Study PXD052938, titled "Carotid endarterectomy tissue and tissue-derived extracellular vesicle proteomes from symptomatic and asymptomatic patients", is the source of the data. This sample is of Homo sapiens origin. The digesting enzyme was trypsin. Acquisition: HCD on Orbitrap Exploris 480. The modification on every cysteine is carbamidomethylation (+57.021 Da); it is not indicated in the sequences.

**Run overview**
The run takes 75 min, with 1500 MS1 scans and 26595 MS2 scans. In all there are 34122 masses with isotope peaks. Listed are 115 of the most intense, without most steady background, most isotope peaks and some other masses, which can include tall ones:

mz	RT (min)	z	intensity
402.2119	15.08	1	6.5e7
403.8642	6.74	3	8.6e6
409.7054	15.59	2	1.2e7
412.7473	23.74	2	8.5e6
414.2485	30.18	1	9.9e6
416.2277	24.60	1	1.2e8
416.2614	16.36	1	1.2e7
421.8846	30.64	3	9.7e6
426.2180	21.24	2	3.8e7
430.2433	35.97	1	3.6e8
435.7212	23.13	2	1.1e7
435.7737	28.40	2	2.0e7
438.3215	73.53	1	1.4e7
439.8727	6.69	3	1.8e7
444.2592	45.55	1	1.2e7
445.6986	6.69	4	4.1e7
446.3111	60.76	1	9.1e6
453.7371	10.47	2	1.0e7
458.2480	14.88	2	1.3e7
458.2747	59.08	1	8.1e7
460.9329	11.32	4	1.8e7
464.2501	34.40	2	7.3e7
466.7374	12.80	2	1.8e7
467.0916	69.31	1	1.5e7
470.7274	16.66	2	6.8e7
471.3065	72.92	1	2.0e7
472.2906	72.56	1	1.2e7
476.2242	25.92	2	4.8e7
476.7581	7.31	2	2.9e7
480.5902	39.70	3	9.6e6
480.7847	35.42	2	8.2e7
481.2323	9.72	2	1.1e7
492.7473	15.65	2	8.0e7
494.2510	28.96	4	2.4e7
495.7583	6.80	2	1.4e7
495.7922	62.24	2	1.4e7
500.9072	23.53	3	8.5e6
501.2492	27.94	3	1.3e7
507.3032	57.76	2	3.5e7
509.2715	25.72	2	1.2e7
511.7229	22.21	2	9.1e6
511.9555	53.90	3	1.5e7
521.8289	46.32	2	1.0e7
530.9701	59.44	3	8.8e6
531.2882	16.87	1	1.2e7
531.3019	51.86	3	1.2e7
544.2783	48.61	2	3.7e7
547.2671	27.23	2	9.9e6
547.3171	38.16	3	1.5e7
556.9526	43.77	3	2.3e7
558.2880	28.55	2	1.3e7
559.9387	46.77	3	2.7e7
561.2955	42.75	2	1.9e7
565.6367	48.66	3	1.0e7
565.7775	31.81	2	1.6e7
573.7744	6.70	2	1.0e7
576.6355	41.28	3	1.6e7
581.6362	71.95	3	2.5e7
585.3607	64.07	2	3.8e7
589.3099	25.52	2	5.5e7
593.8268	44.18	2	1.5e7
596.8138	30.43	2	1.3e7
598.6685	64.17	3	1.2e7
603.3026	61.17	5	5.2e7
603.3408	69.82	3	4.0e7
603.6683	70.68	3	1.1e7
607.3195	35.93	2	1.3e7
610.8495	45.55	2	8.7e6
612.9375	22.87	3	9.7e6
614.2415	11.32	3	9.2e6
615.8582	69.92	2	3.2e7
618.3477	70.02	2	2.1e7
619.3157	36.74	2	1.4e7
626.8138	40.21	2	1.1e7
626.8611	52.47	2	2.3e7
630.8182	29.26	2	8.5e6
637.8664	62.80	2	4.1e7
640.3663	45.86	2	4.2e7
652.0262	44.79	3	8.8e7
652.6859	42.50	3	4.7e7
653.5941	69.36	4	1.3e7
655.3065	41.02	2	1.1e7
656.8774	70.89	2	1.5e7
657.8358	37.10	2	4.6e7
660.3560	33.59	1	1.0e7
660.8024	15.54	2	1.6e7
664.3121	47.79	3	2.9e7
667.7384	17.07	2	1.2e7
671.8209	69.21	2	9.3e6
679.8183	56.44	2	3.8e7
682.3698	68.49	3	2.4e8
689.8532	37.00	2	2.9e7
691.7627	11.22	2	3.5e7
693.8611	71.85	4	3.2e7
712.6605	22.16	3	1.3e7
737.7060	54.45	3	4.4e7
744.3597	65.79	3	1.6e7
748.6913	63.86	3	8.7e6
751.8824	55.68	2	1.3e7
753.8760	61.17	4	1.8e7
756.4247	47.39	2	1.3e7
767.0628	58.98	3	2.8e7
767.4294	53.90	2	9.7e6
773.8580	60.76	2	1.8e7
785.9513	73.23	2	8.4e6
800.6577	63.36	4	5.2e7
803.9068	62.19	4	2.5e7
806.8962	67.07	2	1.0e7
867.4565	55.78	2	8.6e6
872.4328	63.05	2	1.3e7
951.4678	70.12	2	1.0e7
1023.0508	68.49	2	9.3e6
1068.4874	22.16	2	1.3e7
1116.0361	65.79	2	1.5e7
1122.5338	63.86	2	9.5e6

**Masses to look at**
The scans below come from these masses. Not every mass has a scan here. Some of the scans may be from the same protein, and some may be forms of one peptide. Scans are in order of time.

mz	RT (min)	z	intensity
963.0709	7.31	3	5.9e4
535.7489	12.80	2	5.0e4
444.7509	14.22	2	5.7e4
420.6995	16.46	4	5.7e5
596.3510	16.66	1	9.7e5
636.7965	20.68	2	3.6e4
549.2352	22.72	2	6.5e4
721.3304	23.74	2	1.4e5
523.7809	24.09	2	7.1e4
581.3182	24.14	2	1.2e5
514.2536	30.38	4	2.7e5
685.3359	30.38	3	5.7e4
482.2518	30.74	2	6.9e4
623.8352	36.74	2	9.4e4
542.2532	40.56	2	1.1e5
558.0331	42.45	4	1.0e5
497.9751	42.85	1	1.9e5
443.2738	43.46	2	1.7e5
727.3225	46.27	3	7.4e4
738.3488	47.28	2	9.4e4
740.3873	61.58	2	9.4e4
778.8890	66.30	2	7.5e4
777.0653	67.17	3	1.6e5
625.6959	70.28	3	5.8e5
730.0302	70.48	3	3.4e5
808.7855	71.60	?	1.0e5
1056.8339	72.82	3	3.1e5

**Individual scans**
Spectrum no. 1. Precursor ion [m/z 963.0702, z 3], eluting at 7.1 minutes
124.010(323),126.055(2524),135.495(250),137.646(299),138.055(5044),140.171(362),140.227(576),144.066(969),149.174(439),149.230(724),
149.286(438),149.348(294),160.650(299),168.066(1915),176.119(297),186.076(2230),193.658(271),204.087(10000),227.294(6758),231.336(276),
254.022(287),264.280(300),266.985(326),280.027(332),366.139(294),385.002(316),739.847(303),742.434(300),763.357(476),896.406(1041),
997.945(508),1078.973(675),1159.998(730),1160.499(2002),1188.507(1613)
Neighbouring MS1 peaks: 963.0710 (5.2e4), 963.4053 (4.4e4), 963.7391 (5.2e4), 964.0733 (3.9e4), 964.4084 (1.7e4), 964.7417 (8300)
Matched peaks: -
Peptide candidates: no confident match

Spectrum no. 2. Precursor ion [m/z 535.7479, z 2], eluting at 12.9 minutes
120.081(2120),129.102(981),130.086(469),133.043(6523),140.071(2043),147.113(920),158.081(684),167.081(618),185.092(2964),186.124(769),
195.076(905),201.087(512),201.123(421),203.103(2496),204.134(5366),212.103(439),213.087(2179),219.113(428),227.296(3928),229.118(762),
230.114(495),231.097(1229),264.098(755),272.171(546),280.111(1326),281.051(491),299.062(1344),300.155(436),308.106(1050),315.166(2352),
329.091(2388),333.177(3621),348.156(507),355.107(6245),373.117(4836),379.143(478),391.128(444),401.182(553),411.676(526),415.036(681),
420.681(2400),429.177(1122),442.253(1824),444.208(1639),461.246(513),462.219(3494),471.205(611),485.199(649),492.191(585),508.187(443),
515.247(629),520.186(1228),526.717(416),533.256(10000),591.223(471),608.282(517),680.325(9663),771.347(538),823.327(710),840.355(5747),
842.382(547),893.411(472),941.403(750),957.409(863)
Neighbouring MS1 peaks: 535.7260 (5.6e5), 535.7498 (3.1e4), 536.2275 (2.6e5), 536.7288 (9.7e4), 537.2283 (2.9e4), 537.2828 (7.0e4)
Matched peaks: y8 = 957.409 | b2 = 229.118 | y7 = 842.382 | y6 = 771.347 | y5 = 608.282 | y4 = 461.246 | y8-CH4SO = 893.411 | b3 = 300.155 | a2 = 201.123
Peptide candidates:
* IDAYM(ox)AQSR [strong]

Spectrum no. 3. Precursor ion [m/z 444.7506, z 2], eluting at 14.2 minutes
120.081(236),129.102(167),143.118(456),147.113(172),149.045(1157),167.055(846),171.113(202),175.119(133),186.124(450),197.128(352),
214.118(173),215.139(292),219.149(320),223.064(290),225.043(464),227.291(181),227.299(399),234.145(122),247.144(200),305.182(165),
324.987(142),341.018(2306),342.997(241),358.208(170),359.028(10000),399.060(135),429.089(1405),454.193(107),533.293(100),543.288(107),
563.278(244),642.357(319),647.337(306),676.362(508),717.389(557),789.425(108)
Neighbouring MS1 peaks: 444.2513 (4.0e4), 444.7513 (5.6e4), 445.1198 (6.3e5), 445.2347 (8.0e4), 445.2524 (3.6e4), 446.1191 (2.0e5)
Matched peaks: a2 = 219.149 | y6 = 642.357 | immonium F = 120.081 | b2 = 247.144 | y1 = 147.113 | y3 = 358.208 | y1-H2O = 129.102 | y7 = 789.425 | y5 = 543.288
Peptide candidates:
* VFVANPNK [strong]

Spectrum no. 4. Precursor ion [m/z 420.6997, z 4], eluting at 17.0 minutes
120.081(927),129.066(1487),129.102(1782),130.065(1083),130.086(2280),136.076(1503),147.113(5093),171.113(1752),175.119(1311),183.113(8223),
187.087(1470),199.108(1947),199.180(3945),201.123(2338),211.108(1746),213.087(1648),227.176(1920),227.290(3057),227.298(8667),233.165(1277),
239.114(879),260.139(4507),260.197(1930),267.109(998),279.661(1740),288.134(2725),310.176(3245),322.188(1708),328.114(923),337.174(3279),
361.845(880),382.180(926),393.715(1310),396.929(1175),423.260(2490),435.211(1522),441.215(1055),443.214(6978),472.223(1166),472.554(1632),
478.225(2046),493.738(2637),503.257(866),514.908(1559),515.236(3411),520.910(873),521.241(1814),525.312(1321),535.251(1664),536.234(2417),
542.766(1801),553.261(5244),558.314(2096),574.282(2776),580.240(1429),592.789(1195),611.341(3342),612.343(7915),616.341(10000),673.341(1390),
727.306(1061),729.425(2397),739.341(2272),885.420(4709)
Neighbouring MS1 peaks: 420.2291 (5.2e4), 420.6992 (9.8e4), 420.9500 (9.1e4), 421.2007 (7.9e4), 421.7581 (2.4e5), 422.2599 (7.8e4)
Matched peaks: y7^2+ = 443.214 | y7 = 885.420 | y5^2+ = 337.174 | y8^2+ = 493.738 | y4 = 558.314 | y4^2+ = 279.661 | y2 = 322.188 | b2-NH3 = 213.087 | b5-NH3 = 580.240 | y5 = 673.341 | y1 = 175.119 | y10^2+ = 592.789 | y11^3+ = 441.215 | immonium F = 120.081 | int(PDD) = 328.114 | y9^3+ = 361.845
Peptide candidates:
* TQEHTPTPDDHVFR [very strong]

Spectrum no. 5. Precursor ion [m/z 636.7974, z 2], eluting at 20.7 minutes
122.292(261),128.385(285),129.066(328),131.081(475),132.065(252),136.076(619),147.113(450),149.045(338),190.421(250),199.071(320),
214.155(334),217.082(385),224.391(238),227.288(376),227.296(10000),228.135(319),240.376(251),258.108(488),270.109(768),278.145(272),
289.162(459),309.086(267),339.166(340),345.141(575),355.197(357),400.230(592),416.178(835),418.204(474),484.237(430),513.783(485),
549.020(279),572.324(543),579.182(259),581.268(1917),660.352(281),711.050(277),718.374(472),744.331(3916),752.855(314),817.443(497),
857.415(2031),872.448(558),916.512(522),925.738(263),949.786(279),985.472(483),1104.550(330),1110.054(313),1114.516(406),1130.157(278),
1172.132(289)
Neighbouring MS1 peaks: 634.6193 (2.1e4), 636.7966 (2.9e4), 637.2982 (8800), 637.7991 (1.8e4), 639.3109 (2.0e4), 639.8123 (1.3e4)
Matched peaks: y5 = 744.331 | y6 = 857.415 | y4 = 581.268 | b4 = 416.178 | b3-H2O = 270.109 | immonium Y = 136.076 | int(SEQ) = 345.141 | y7 = 985.472 | a2 = 131.081 | y3 = 418.204 | y2 = 289.162 | y7-H2O^2+ = 484.237 | y8 = 1114.516
Peptide candidates:
* ASEQIYYENR [very strong]

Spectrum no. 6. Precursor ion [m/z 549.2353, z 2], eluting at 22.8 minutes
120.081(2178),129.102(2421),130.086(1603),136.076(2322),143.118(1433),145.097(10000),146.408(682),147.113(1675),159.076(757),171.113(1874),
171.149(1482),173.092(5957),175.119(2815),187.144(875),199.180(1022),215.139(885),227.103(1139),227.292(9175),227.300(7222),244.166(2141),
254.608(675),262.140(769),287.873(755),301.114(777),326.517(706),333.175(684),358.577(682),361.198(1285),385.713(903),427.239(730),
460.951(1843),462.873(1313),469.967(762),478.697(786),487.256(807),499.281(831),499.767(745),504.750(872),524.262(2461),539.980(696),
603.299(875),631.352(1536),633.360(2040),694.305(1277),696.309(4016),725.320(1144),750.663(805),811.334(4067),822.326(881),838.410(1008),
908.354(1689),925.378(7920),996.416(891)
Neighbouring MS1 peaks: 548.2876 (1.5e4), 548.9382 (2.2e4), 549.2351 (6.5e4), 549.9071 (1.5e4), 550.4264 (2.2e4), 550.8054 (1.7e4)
Matched peaks: a2 = 145.097 | y7 = 925.378 | b2 = 173.092 | y6 = 811.334 | y5 = 696.309 | y1 = 175.119 | y3 = 524.262 | immonium Y = 136.076 | y7-NH3 = 908.354 | y2 = 361.198 | y8 = 996.416 | int(AND) = 301.114
Peptide candidates:
* TANDGDYWR [very strong]

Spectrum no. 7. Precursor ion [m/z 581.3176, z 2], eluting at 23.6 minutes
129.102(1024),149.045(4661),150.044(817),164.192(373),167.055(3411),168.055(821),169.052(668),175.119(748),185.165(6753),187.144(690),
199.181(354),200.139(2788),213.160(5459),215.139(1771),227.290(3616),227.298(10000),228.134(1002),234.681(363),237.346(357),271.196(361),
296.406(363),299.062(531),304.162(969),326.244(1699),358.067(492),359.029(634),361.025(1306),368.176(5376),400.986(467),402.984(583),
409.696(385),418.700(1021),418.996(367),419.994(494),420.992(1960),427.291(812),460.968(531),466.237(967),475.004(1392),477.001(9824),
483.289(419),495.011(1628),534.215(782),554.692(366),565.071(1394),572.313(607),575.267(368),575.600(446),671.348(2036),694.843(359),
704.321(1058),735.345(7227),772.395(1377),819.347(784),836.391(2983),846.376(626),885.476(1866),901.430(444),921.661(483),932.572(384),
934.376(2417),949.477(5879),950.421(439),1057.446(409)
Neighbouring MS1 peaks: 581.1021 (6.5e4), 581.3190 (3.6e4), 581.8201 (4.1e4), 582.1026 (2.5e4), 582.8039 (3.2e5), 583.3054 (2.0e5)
Matched peaks: y7 = 735.345 | a2 = 185.165 | y9 = 949.477 | b2 = 213.160 | y7^2+ = 368.176 | y8 = 836.391 | y7-CH4SO = 671.348 | y9-CH4SO = 885.476 | b3 = 326.244 | y8-CH4SO = 772.395 | y8^2+ = 418.700 | y9-H2O^2+ = 466.237 | b4 = 427.291 | y1 = 175.119 | prec-H2O^2+ = 572.313 | y8-H2O^2+ = 409.696
Peptide candidates:
* VILTPM(ox)TAGSR [strong]
Looks chimeric with: NLDDGIDDER (2+), giving b2 = 228.134 | y2 = 304.162 | y4 = 534.215 | y6 = 704.321 | y7 = 819.347 | y8 = 934.376

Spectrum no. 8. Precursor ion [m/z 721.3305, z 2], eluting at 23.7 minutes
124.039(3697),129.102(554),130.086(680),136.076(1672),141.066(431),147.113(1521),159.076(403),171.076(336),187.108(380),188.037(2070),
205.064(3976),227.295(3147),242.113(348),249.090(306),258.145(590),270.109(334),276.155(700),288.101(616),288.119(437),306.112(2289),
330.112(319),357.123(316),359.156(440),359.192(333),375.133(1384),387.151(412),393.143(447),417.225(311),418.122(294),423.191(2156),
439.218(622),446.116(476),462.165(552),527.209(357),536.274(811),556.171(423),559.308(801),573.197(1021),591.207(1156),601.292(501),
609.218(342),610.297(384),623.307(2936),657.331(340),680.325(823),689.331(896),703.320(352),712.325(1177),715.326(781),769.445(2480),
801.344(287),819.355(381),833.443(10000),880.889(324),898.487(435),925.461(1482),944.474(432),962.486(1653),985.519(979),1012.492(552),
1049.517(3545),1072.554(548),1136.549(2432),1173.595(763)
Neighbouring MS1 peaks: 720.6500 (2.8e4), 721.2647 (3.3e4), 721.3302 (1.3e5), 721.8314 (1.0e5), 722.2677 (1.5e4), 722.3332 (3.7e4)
Matched peaks: y7 = 833.443 | b2 = 205.064 | y9 = 1049.517 | y5 = 623.307 | y7-CH4SO = 769.445 | y10 = 1136.549 | b3 = 306.112 | y3 = 423.191 | y8 = 962.486 | y1 = 147.113 | b4-H2O = 375.133 | prec-H2O^2+ = 712.325 | b6-H2O = 591.207 | y9-CH4SO = 985.519 | prec-CH4SO^2+ = 689.331 | y4 = 536.274 | y5-CH4SO = 559.308 | y11-CH4SO = 1173.595 | y2 = 276.155 | y1-NH3 = 130.086 | b3-H2O = 288.101 | y2-H2O = 258.145 | y1-H2O = 129.102 | b5-H2O = 462.165 | y10-CH4SO = 1072.554 | b4 = 393.143 | y8-CH4SO = 898.487 | y8-H2O = 944.474 | b2-CH4SO = 141.066 | y11-H2O^2+ = 610.297 | b8 = 819.355 | b3-CH4SO = 242.113 | b6 = 609.218 | y3-CH4SO = 359.192 | y7^2+ = 417.225 | int(M(ox)T) = 249.090 | b8-H2O = 801.344
Peptide candidates:
* GM(ox)TSSEPISIM(ox)EK [very strong]

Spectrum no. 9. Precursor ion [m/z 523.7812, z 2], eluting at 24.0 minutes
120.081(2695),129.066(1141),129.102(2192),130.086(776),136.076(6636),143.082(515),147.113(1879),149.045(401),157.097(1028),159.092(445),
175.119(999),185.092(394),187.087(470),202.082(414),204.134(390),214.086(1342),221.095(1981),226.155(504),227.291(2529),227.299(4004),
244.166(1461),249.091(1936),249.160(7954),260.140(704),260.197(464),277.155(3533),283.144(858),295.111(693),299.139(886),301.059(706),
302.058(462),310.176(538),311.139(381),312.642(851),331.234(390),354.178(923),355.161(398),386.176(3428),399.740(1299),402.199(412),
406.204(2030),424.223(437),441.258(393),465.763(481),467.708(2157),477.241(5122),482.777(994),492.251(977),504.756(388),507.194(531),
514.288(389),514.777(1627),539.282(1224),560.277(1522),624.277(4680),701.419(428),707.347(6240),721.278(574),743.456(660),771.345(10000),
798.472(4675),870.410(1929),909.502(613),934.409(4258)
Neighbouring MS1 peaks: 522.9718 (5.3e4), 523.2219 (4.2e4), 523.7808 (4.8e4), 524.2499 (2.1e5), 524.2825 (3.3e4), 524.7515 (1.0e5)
Matched peaks: y7 = 798.472 | y1-H2O = 129.102 | a2 = 221.095 | b2 = 249.091 | y1 = 147.113 | prec-H2O^2+ = 514.777 | y7^2+ = 399.740 | y1-NH3 = 130.086 | y2 = 260.197 | y6 = 701.419 | b2-CH4SO = 185.092 | y8-H2O^2+ = 441.258 | y3 = 331.234
Peptide candidates:
* M(ox)TPEQLAIK [strong]

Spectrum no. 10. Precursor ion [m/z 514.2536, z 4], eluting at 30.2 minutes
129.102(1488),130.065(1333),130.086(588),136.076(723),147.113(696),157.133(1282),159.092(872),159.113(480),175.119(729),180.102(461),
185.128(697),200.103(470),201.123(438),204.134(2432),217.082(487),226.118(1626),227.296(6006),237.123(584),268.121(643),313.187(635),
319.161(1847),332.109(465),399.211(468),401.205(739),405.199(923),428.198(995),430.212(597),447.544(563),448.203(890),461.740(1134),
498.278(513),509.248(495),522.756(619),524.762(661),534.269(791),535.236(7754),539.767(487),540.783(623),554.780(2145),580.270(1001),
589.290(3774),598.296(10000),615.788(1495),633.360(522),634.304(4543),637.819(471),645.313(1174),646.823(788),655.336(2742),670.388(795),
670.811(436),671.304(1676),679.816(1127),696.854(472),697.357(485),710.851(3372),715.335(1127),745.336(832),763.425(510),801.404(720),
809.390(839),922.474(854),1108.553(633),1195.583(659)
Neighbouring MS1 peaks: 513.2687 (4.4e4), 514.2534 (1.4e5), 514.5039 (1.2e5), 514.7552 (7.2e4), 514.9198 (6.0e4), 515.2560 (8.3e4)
Matched peaks: b10^2+ = 598.296 | y5 = 535.236 | y6 = 634.304 | b10-H2O^2+ = 589.290 | b12^2+ = 710.851 | y2 = 204.134 | b9^2+ = 554.780 | y3 = 319.161 | int(PQ) = 226.118 | y1-H2O = 129.102 | b8^2+ = 461.740 | b7^2+ = 405.199 | y4 = 448.203 | immonium W = 159.092 | b8 = 922.474 | b7 = 809.390 | y7-NH3 = 745.336 | b11^2+ = 646.823 | y1 = 147.113 | b10 = 1195.583 | y5^2+ = 268.121 | b9 = 1108.553 | y8^2+ = 430.212 | y1-NH3 = 130.086 | int(SE) = 217.082 | b11-H2O^2+ = 637.819 | int(SED) = 332.109 | a2 = 201.123
Peptide candidates:
* IDRGETHLWSPQVSEDGK [very strong]

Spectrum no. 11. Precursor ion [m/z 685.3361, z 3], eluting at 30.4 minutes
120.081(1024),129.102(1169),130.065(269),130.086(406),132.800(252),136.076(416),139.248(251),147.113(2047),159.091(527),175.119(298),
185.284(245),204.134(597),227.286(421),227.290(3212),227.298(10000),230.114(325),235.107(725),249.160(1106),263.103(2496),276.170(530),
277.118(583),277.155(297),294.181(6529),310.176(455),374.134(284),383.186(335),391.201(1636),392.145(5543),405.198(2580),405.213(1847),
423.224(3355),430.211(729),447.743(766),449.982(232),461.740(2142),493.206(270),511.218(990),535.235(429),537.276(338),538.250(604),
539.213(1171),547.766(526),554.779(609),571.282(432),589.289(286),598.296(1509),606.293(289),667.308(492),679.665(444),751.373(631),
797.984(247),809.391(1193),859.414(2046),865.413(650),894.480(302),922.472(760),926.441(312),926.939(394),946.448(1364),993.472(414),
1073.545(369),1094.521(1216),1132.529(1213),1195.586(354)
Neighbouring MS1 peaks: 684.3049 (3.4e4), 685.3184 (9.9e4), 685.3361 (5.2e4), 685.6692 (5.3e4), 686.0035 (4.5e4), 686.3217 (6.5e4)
Same neutral mass as scan 10, at another charge and at about the same time. Shared peaks include scan 10's b8^2+, b9^2+, b10, b10^2+, y1, y2, y5 and y8^2+.
Matched peaks: b7^2+ = 405.198 | b8^2+ = 461.740 | y1 = 147.113 | y8 = 859.414 | b10^2+ = 598.296 | y9 = 946.448 | y10 = 1132.529 | b7 = 809.391 | y1-H2O = 129.102 | b8 = 922.472 | y8^2+ = 430.211 | b9^2+ = 554.779 | y2 = 204.134 | immonium W = 159.091 | prec-NH3^3+ = 679.665 | b5 = 571.282 | y5 = 535.235 | y1-NH3 = 130.086 | b10 = 1195.586 | a8 = 894.480 | b10-H2O^2+ = 589.289
Peptide candidates:
* IDRGETHLWSPQVSEDGK [strong]

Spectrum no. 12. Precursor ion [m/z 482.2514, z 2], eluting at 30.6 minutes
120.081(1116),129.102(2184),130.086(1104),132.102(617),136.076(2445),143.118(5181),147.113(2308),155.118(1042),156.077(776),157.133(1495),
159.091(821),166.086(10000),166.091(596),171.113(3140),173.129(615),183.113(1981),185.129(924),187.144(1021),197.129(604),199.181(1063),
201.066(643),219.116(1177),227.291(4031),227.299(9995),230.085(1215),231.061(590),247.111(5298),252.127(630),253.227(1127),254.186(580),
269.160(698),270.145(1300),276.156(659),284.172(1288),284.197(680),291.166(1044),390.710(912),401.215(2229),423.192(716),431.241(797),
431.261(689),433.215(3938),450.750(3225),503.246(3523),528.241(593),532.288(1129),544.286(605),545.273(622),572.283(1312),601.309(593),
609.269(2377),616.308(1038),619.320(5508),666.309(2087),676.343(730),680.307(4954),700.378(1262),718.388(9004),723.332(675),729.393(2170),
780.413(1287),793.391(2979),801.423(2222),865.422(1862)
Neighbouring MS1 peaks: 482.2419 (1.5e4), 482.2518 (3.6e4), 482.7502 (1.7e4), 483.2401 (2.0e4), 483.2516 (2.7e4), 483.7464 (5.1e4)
Matched peaks: a2 = 143.118 | y5 = 680.307 | b2 = 171.113 | y6 = 793.391 | y4 = 609.269 | y1 = 147.113 | y1-H2O = 129.102 | y6-CH4SO = 729.393 | y1-NH3 = 130.086 | y5-CH4SO = 616.308 | immonium W = 159.091 | y3 = 423.192 | b3 = 284.197 | y2 = 276.156 | y4-CH4SO = 545.273
Peptide candidates:
* AVIAWM(ox)EK [very strong]

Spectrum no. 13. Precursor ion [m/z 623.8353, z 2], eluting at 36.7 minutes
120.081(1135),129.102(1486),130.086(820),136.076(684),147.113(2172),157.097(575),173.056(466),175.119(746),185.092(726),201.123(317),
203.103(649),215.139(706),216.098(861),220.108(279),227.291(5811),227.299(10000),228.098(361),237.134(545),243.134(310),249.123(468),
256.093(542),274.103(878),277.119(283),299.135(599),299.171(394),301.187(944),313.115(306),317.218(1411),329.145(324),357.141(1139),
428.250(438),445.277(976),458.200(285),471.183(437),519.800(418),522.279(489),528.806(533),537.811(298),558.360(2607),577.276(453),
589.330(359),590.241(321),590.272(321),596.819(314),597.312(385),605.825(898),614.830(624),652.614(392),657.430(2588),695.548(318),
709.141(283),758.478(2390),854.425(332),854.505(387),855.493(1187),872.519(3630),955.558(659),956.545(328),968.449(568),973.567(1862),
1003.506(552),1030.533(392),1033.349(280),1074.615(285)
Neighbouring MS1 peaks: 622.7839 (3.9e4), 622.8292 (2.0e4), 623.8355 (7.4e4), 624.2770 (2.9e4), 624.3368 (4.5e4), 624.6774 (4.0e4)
Matched peaks: y8 = 872.519 | y5 = 558.360 | y6 = 657.430 | y7 = 758.478 | y1 = 147.113 | y9 = 973.567 | y1-H2O = 129.102 | y3 = 317.218 | y8-NH3 = 855.493 | b4-H2O = 357.141 | y4 = 445.277 | b3 = 274.103 | int(TN) = 216.098 | y1-NH3 = 130.086 | int(TT-H2O) = 185.092 | y9-H2O = 955.558 | int(TT) = 203.103 | prec-H2O^2+ = 614.830 | b3-H2O = 256.093 | y10-H2O^2+ = 528.806 | b2 = 173.056 | y4-NH3 = 428.250 | b5-H2O = 471.183 | int(LQG) = 299.171 | y8-H2O = 854.505 | y9-NH3 = 956.545 | b6 = 590.241 | int(TV) = 201.123 | y10^2+ = 537.811 | y10 = 1074.615
Peptide candidates:
* GDTTNTVLQGLK [very strong]

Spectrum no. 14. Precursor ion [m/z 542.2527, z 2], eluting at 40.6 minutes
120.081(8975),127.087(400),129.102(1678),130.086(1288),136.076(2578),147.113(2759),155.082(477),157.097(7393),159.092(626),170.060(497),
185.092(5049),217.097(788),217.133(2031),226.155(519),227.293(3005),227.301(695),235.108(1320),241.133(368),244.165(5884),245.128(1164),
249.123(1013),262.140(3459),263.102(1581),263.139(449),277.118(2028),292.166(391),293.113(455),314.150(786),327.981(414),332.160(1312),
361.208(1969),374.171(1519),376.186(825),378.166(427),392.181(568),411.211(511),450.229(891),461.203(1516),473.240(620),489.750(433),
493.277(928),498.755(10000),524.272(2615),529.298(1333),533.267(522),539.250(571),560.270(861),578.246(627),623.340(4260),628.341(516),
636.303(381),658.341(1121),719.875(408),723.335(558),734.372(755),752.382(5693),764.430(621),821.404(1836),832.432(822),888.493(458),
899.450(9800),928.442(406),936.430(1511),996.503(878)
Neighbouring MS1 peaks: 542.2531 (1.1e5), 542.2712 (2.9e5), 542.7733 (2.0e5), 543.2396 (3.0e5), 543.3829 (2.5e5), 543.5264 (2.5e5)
Matched peaks: immonium F = 120.081 | y2 = 244.165 | y1 = 147.113 | immonium Y = 136.076 | y7 = 821.404 | y1-H2O = 129.102 | b2 = 263.102 | y8 = 936.430 | y5 = 529.298 | a2 = 235.108 | y1-NH3 = 130.086 | y6 = 658.341 | y2-H2O = 226.155
Peptide candidates:
* FDYEGLDPK [very strong]
Looks chimeric with: SPFEVYVDK (2+), giving b2 = 185.092 | y2 = 262.140 | b3 = 332.160 | y3 = 361.208 | b4 = 461.203 | y4 = 524.272 | b5 = 560.270 | y5 = 623.340 | b6 = 723.335 | y6 = 752.382 | y7 = 899.450 | y8 = 996.503

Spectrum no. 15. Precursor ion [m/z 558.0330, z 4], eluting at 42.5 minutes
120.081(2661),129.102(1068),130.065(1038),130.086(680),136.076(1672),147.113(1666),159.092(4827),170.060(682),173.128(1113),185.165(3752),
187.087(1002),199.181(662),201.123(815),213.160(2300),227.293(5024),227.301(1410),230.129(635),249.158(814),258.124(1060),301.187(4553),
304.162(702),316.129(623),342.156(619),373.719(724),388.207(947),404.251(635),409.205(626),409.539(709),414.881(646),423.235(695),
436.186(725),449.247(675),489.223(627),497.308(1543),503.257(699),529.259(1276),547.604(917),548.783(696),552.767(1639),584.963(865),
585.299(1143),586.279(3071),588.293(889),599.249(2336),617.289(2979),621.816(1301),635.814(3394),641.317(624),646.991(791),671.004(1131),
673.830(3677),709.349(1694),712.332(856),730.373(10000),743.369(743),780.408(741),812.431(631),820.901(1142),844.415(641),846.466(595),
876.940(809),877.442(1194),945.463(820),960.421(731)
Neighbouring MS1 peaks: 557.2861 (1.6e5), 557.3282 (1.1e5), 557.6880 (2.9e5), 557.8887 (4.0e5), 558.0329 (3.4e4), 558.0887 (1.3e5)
Matched peaks: immonium W = 159.092 | y3 = 301.187 | b11^2+ = 635.814 | b10^2+ = 586.279 | immonium F = 120.081 | b12^2+ = 709.349 | y1 = 147.113 | y5 = 497.308 | b9^2+ = 529.259 | y1-H2O = 129.102 | y5^2+ = 249.158 | b8^3+ = 304.162 | y1-NH3 = 130.086 | y7 = 812.431
Peptide candidates:
* LRDVTHSTM(ox)NVFWEPVPGK [strong]
Looks chimeric with: LHHVSSLAWLDEHTLVTTSHDASVK (5+), giving b3 = 388.207 | y4 = 404.251 | y7 = 743.369 | y8 = 844.415 | y9 = 945.463

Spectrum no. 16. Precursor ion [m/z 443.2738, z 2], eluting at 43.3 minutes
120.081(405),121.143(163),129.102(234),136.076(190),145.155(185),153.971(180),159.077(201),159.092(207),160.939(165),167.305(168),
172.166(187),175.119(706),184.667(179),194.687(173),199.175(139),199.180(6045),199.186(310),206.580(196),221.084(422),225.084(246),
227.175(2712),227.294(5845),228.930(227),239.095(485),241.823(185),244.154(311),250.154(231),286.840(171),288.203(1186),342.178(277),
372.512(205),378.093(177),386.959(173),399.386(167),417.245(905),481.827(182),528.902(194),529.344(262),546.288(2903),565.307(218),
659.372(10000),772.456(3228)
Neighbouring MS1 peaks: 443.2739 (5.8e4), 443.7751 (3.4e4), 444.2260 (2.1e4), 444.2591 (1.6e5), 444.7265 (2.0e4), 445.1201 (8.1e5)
Matched peaks: y5 = 659.372 | a2 = 199.180 | y6 = 772.456 | y4 = 546.288 | b2 = 227.175 | y2 = 288.203 | y3 = 417.245 | y1 = 175.119
Peptide candidates:
* ILIEELR [strong]
* LILEELR [very weak]
These differ only by I and L, which have the same mass.

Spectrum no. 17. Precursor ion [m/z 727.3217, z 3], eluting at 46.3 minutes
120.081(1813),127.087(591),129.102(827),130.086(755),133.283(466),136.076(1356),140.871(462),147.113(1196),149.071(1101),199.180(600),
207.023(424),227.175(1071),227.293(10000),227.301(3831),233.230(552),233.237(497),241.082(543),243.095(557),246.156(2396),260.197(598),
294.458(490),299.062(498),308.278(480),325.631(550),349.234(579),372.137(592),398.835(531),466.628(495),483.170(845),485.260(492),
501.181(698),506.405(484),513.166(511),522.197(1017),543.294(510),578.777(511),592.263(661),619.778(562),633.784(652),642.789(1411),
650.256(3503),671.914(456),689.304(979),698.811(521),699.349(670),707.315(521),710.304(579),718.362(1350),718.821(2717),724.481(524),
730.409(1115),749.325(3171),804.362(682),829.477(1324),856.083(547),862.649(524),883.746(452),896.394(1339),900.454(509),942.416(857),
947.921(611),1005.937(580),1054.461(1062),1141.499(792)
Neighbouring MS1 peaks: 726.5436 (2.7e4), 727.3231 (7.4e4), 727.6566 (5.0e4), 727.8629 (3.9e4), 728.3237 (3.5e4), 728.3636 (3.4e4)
Matched peaks: y5 = 650.256 | y6 = 749.325 | y2 = 246.156 | immonium F = 120.081 | b12^2+ = 642.789 | y7 = 896.394 | y9 = 1054.461 | b8 = 942.416 | y10 = 1141.499 | b11^2+ = 592.263 | b12-H2O^2+ = 633.784 | a2 = 127.087 | y11^2+ = 619.778 | y5^2+ = 325.631 | b13-H2O^2+ = 707.315 | b5 = 543.294
Peptide candidates:
* GPQLFHM(ox)DPSGTFVQ(deam)CDAR [moderate]

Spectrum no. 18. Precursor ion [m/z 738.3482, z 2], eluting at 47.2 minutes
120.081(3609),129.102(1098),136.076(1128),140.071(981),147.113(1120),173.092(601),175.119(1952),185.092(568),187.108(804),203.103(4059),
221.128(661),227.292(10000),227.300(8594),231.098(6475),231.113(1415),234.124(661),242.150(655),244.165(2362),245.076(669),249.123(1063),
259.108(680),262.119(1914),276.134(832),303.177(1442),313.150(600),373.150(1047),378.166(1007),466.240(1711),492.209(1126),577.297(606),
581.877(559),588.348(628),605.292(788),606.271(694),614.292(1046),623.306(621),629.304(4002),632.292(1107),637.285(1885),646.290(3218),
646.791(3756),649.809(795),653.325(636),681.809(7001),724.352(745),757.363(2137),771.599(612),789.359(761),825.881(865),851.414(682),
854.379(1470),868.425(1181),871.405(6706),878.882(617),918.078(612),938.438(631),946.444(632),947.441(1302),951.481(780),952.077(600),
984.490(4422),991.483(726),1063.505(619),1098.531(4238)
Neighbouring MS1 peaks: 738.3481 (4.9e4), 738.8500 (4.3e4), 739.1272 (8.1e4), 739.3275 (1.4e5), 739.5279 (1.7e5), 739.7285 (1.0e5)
Matched peaks: y6 = 871.405 | b2 = 231.098 | y7 = 984.490 | y8 = 1098.531 | a2 = 203.103 | y4 = 629.304 | immonium F = 120.081 | y5 = 757.363 | y1 = 175.119 | int(FN) = 262.119 | y3 = 466.240 | y6-NH3 = 854.379 | y2 = 303.177 | immonium Y = 136.076 | b4 = 492.209 | b3 = 378.166 | b5 = 605.292 | int(FN-CO) = 234.124 | y9^2+ = 623.306 | a5 = 577.297
Peptide candidates:
* TEFNLNQYYQR [very strong]

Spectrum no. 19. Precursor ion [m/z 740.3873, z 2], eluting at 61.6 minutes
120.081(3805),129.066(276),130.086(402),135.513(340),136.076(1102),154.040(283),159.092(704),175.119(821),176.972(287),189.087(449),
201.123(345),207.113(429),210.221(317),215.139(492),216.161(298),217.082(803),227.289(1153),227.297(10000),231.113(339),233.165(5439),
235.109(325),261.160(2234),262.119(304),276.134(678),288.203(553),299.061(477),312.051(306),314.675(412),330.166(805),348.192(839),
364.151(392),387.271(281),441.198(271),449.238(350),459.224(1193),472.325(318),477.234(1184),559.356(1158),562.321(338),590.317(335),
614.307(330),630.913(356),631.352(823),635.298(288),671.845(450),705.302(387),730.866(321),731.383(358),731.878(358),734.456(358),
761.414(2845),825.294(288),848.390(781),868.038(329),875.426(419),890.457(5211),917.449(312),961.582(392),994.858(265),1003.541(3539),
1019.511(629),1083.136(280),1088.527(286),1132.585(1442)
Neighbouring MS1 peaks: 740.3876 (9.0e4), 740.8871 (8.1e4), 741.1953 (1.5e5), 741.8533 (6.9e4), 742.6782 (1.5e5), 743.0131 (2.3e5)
Matched peaks: a2 = 233.165 | y8 = 890.457 | immonium F = 120.081 | y9 = 1003.541 | y7 = 761.414 | b2 = 261.160 | y10 = 1132.585 | b4-H2O = 459.224 | b4 = 477.234 | y5 = 559.356 | b3 = 348.192 | y1 = 175.119 | int(LSE) = 330.166 | int(SE) = 217.082 | y2 = 288.203 | int(SE-CO) = 189.087 | prec-NH3^2+ = 731.878 | prec-H2O^2+ = 731.383 | a4 = 449.238 | int(LS) = 201.123 | a5 = 562.321 | b5 = 590.317 | y4 = 472.325
Peptide candidates:
* FLSEIESDSLALR [very strong]

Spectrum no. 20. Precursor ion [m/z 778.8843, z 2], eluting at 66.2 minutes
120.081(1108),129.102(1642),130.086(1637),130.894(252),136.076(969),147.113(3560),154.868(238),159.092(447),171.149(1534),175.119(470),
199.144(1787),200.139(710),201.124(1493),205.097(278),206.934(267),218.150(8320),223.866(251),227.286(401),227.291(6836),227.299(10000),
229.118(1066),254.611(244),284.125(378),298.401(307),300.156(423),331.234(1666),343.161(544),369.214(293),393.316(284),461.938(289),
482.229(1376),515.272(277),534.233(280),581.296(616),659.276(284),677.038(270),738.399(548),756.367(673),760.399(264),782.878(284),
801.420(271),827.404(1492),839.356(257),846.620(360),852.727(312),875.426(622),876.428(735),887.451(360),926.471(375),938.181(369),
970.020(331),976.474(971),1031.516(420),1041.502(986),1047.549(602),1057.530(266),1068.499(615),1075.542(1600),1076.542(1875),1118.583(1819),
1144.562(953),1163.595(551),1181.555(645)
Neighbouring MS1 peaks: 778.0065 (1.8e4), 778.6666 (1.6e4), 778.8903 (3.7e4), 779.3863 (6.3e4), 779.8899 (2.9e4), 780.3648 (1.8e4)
Matched peaks: -
Peptide candidates: unidentified

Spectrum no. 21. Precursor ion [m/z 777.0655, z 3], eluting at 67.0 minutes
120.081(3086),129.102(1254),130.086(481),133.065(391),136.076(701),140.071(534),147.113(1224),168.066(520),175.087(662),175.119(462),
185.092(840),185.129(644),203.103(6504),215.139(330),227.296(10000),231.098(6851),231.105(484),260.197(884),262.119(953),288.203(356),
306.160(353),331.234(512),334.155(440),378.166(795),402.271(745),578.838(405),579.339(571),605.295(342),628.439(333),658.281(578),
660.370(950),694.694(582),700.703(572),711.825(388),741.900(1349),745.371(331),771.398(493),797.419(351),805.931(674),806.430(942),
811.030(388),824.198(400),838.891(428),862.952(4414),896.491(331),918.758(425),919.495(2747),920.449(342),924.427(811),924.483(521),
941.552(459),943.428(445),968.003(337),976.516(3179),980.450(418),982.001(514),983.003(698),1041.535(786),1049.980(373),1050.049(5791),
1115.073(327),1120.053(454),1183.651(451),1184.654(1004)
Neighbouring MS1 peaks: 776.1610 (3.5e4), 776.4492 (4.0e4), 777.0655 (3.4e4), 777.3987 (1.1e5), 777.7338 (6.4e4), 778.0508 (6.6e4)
Compared with scan 18, this peptide measures about 853.49 Da heavier. The peaks in common include that scan's b2, b3 and b5. Shifted by that mass, divided by the ion's charge: scan 18's y9^2+ to 1050.049 (y17^2+ here).
Matched peaks: b2 = 231.098 | a2 = 203.103 | y17^2+ = 1050.049 | y14^2+ = 862.952 | y16^2+ = 976.516 | immonium F = 120.081 | y15^2+ = 919.495 | y12^2+ = 741.900 | y1-H2O = 129.102 | y1 = 147.113 | int(FN) = 262.119 | y11^2+ = 660.370 | y13^2+ isotope = 806.430 | y2 = 260.197 | b3 = 378.166 | y17-NH3^2+ = 1041.535 | y4 = 402.271 | immonium Y = 136.076 | y13^2+ = 805.931 | int(LA) = 185.129 | y10^2+ isotope = 579.339 | y3 = 331.234 | prec-NH3^3+ = 771.398 | y1-NH3 = 130.086 | y10^2+ = 578.838 | y13-NH3^2+ = 797.419 | b5 = 605.295 | y16-NH3^2+ = 968.003 | y6 = 628.439
Peptide candidates:
* TEFNLNQYYQRDELLAAIK [very strong]

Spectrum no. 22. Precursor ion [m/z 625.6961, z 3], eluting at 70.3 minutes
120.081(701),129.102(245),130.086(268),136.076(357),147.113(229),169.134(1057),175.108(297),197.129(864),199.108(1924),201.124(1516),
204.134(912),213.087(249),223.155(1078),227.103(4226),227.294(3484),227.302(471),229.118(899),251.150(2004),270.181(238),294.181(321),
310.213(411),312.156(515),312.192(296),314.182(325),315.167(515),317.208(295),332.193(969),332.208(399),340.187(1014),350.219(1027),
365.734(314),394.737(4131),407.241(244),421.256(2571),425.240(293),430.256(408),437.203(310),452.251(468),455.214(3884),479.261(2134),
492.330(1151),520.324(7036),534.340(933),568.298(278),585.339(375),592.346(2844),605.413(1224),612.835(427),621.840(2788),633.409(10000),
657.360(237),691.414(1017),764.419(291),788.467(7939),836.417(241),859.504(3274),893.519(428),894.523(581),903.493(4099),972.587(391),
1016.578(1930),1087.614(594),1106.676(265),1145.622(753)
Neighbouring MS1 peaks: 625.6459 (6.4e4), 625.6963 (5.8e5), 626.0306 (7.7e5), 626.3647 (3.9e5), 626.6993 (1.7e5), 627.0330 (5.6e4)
Matched peaks: b6 = 633.409 | y7 = 788.467 | b5 = 520.324 | int(PE) = 227.103 | y7^2+ = 394.737 | y8 = 903.493 | int(PEID) = 455.214 | b8 = 859.504 | y5 = 592.346 | y11^2+ = 621.840 | b4 = 421.256 | y4 = 479.261 | b2 = 251.150 | y9 = 1016.578 | int(PE-CO) = 199.108 | int(ID-CO) = 201.124 | a6 = 605.413 | a5 = 492.330 | a2 = 223.155 | int(PV-CO) = 169.134 | b3 = 350.219 | y6 = 691.414 | int(LPE) = 340.187 | y3 = 332.193 | y2 = 204.134 | int(ID) = 229.118 | int(PV) = 197.129 | y10 = 1145.622 | immonium F = 120.081 | b10 = 1087.614 | y3-NH3 = 315.167 | int(DPV) = 312.156 | y8^2+ = 452.251 | y11-H2O^2+ = 612.835 | int(VLP) = 310.213 | b8^2+ = 430.256 | b3-H2O = 332.208 | b9 = 972.587 | int(PVLFQ) = 585.339 | y3-H2O = 314.182 | b7^2+ = 365.734 | b6^2+ = 317.208 | int(IDPV) = 425.240 | y1-NH3 = 130.086 | int(DP) = 213.087 | y1-H2O = 129.102 | int(VAV) = 270.181 | y1 = 147.113
Peptide candidates:
* HIVAVLPEIDPVLFQGK [very strong]

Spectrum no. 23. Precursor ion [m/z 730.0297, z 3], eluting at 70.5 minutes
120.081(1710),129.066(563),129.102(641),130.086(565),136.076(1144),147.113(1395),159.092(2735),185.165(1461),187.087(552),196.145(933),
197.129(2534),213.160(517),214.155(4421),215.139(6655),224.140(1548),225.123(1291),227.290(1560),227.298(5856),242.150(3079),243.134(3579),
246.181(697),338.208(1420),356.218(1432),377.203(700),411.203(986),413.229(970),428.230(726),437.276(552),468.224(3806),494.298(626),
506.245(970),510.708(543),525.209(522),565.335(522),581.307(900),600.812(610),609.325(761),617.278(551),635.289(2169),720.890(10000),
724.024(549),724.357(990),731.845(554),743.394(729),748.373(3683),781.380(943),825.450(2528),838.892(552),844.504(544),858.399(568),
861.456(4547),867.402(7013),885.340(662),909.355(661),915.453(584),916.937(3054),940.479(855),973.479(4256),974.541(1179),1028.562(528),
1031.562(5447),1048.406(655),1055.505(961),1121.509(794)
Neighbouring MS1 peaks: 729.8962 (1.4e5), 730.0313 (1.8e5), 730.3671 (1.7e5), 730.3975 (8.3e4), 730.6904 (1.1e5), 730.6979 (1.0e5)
Matched peaks: a2 = 215.139 | y16^2+ = 973.479 | b2 = 243.134 | y15^2+ = 916.937 | immonium F = 120.081 | b3 = 356.218 | b3-H2O = 338.208 | y1 = 147.113 | b2-H2O = 225.123 | prec-NH3^3+ = 724.357 | int(FHK) = 413.229 | y9-NH3 = 1048.406 | y1-H2O = 129.102 | y1-NH3 = 130.086 | prec-H2O^3+ = 724.024
Peptide candidates:
* EIIELLFHKMTDDPMNNK [weak]
Looks chimeric with: QLWGLLIEETEK (2+), giving b2 = 242.150 | y3 = 377.203 | b3 = 428.230 | y4 = 506.245 | y5 = 635.289 | y6 = 748.373 | y7 = 861.456 | y8 = 974.541 | y9 = 1031.562

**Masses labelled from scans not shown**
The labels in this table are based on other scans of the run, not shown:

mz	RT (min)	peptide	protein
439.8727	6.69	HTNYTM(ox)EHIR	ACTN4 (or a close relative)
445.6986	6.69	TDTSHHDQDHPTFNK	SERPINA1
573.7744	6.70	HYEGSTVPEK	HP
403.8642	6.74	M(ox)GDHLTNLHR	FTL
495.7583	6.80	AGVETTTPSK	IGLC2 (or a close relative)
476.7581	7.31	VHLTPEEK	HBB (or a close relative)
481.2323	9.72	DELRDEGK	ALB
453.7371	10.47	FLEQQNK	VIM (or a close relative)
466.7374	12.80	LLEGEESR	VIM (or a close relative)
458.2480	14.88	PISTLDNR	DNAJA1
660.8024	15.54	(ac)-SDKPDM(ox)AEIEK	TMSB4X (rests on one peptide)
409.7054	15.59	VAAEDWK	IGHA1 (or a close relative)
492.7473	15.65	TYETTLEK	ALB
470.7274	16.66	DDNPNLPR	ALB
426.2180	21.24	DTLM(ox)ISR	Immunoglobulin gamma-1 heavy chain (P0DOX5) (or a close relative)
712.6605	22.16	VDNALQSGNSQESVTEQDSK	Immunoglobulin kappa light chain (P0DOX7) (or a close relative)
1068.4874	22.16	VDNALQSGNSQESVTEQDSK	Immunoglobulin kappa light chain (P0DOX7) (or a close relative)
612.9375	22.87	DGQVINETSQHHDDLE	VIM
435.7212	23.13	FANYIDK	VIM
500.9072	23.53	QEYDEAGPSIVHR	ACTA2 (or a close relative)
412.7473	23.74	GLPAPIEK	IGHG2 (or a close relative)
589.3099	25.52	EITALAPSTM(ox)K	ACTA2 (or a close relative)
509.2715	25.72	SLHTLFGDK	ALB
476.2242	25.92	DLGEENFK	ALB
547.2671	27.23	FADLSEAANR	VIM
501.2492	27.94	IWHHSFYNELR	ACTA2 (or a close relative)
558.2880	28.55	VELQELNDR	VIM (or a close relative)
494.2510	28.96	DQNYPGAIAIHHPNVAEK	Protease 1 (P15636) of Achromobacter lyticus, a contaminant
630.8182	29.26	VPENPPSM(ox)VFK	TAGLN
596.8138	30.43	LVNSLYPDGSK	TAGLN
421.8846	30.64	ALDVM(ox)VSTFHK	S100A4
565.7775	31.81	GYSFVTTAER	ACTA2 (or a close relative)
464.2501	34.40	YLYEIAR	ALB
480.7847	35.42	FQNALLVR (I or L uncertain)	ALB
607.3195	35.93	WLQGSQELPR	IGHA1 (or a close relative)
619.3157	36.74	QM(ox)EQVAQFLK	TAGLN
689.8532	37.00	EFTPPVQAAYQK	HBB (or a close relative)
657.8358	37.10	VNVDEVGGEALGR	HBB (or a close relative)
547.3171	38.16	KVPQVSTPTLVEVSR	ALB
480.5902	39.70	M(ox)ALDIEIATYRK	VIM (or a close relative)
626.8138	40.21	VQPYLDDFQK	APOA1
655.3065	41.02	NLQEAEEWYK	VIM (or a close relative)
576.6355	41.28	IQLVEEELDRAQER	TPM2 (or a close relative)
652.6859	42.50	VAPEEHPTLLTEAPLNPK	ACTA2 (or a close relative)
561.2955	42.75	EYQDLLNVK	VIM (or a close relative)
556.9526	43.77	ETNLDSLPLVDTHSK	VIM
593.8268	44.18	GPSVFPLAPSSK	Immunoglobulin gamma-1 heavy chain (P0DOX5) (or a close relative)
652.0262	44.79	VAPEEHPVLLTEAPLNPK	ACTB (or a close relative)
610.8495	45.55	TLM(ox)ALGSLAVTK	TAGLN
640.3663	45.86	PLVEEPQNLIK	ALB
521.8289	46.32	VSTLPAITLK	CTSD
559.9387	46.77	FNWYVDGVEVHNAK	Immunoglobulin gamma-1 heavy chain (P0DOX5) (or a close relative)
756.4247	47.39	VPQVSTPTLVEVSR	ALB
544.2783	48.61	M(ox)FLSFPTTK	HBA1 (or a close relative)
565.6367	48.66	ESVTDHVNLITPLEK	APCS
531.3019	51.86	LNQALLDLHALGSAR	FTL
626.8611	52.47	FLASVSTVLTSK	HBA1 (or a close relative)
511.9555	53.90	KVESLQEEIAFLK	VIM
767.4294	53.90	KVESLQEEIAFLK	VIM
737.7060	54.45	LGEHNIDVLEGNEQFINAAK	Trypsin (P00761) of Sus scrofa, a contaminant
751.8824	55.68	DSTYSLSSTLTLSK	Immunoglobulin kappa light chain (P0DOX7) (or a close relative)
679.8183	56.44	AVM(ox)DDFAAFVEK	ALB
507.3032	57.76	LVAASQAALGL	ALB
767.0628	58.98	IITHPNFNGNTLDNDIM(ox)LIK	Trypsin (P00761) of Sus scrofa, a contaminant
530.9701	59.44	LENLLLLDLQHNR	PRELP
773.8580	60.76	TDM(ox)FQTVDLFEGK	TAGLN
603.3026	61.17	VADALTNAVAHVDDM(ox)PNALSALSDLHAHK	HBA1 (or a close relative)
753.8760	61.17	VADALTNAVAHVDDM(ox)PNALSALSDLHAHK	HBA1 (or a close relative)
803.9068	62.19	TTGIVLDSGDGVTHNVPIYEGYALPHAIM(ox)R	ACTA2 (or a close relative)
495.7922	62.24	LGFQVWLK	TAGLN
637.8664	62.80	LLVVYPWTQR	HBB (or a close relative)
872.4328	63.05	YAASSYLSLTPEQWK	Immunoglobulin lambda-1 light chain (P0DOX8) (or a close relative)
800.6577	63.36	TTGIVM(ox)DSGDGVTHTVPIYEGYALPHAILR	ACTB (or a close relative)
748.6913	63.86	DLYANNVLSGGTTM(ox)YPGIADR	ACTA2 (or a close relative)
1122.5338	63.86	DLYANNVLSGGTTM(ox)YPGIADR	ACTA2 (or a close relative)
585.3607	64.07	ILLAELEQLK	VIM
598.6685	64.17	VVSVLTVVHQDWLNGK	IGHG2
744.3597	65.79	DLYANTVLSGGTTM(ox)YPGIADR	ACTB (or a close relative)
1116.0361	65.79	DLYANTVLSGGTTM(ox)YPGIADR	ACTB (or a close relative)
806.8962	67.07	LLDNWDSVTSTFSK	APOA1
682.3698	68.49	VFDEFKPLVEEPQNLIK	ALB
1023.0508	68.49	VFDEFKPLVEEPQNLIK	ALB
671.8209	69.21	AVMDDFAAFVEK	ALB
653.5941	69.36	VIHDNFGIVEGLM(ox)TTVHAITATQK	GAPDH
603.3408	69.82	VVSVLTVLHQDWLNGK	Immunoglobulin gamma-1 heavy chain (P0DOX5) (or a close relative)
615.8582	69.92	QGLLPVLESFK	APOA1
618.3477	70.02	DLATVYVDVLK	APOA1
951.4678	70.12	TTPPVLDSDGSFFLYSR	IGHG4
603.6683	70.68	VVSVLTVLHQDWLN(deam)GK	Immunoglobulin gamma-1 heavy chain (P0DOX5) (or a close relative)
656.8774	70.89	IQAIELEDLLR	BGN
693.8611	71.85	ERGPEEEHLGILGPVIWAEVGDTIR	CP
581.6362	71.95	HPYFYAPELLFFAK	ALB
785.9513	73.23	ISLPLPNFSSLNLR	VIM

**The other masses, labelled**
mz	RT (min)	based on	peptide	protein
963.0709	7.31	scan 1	unassigned	-
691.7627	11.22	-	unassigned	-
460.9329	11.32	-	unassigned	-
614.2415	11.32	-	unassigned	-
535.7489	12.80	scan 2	IDAYM(ox)AQSR	SLC4A1
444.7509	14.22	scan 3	VFVANPNK	CAB39
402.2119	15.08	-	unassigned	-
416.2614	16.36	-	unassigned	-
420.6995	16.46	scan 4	TQEHTPTPDDHVFR	CPXM2
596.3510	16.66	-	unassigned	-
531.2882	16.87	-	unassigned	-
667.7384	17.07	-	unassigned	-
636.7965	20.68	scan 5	ASEQIYYENR	ANTXR1
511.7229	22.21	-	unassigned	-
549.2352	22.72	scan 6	TANDGDYWR	CPXM2
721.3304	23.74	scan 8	GM(ox)TSSEPISIM(ox)EK	COL12A1
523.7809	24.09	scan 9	M(ox)TPEQLAIK	PSMD14
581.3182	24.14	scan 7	VILTPM(ox)TAGSR	COL12A1
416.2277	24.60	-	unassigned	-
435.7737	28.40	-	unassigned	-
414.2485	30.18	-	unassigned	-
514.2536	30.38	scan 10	IDRGETHLWSPQVSEDGK	PDLIM3 (or a close relative)
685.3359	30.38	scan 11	IDRGETHLWSPQVSEDGK	PDLIM3 (or a close relative)
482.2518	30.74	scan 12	AVIAWM(ox)EK	CPXM2
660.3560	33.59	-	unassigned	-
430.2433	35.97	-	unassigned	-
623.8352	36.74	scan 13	GDTTNTVLQGLK	COL12A1
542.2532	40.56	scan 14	FDYEGLDPK	PGM5
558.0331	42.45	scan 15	LRDVTHSTM(ox)NVFWEPVPGK	COL12A1
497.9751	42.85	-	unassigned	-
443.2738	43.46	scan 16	ILIEELR	NAGK (or a close relative)
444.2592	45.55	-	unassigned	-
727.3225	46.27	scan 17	GPQLFHM(ox)DPSGTFVQ(deam)CDAR (uncertain)	PSMA5, if the peptide is right
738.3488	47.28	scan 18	TEFNLNQYYQR	COL12A1
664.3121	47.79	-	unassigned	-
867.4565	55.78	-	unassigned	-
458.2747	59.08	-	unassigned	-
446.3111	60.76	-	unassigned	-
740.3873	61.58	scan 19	FLSEIESDSLALR	HK3
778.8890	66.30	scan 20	unassigned	-
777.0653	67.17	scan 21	TEFNLNQYYQRDELLAAIK	COL12A1
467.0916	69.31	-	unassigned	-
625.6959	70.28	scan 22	HIVAVLPEIDPVLFQGK	NAGK
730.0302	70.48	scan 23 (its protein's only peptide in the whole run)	EIIELLFHKMTDDPMNNK (uncertain)	VAV2, if the peptide is right (rests on one peptide)
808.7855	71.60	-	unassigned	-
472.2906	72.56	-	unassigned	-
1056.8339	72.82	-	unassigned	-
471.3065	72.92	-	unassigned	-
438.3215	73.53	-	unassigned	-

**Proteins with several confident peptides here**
- Scans 4, 6 and 12: 3 peptides of Inactive carboxypeptidase-like protein X2 (CPXM2, Q8N436). These scans cover residues 500-507, 536-549 and 672-680 of its 756 residues.
- Scans 7, 8, 13, 15, 18 and 21: 6 peptides of Collagen alpha-1(XII) chain (COL12A1, Q99715). These scans cover residues 190-208, 366-376, 409-421, 863-874 and 1574-1592 of its 3063 residues.
- Scans 16 and 22: 2 peptides of N-acetyl-D-glucosamine kinase (NAGK, Q9UJ70). These scans cover residues 86-92 and 245-261 of its 344 residues. 1 of the peptides could also come from a close relative.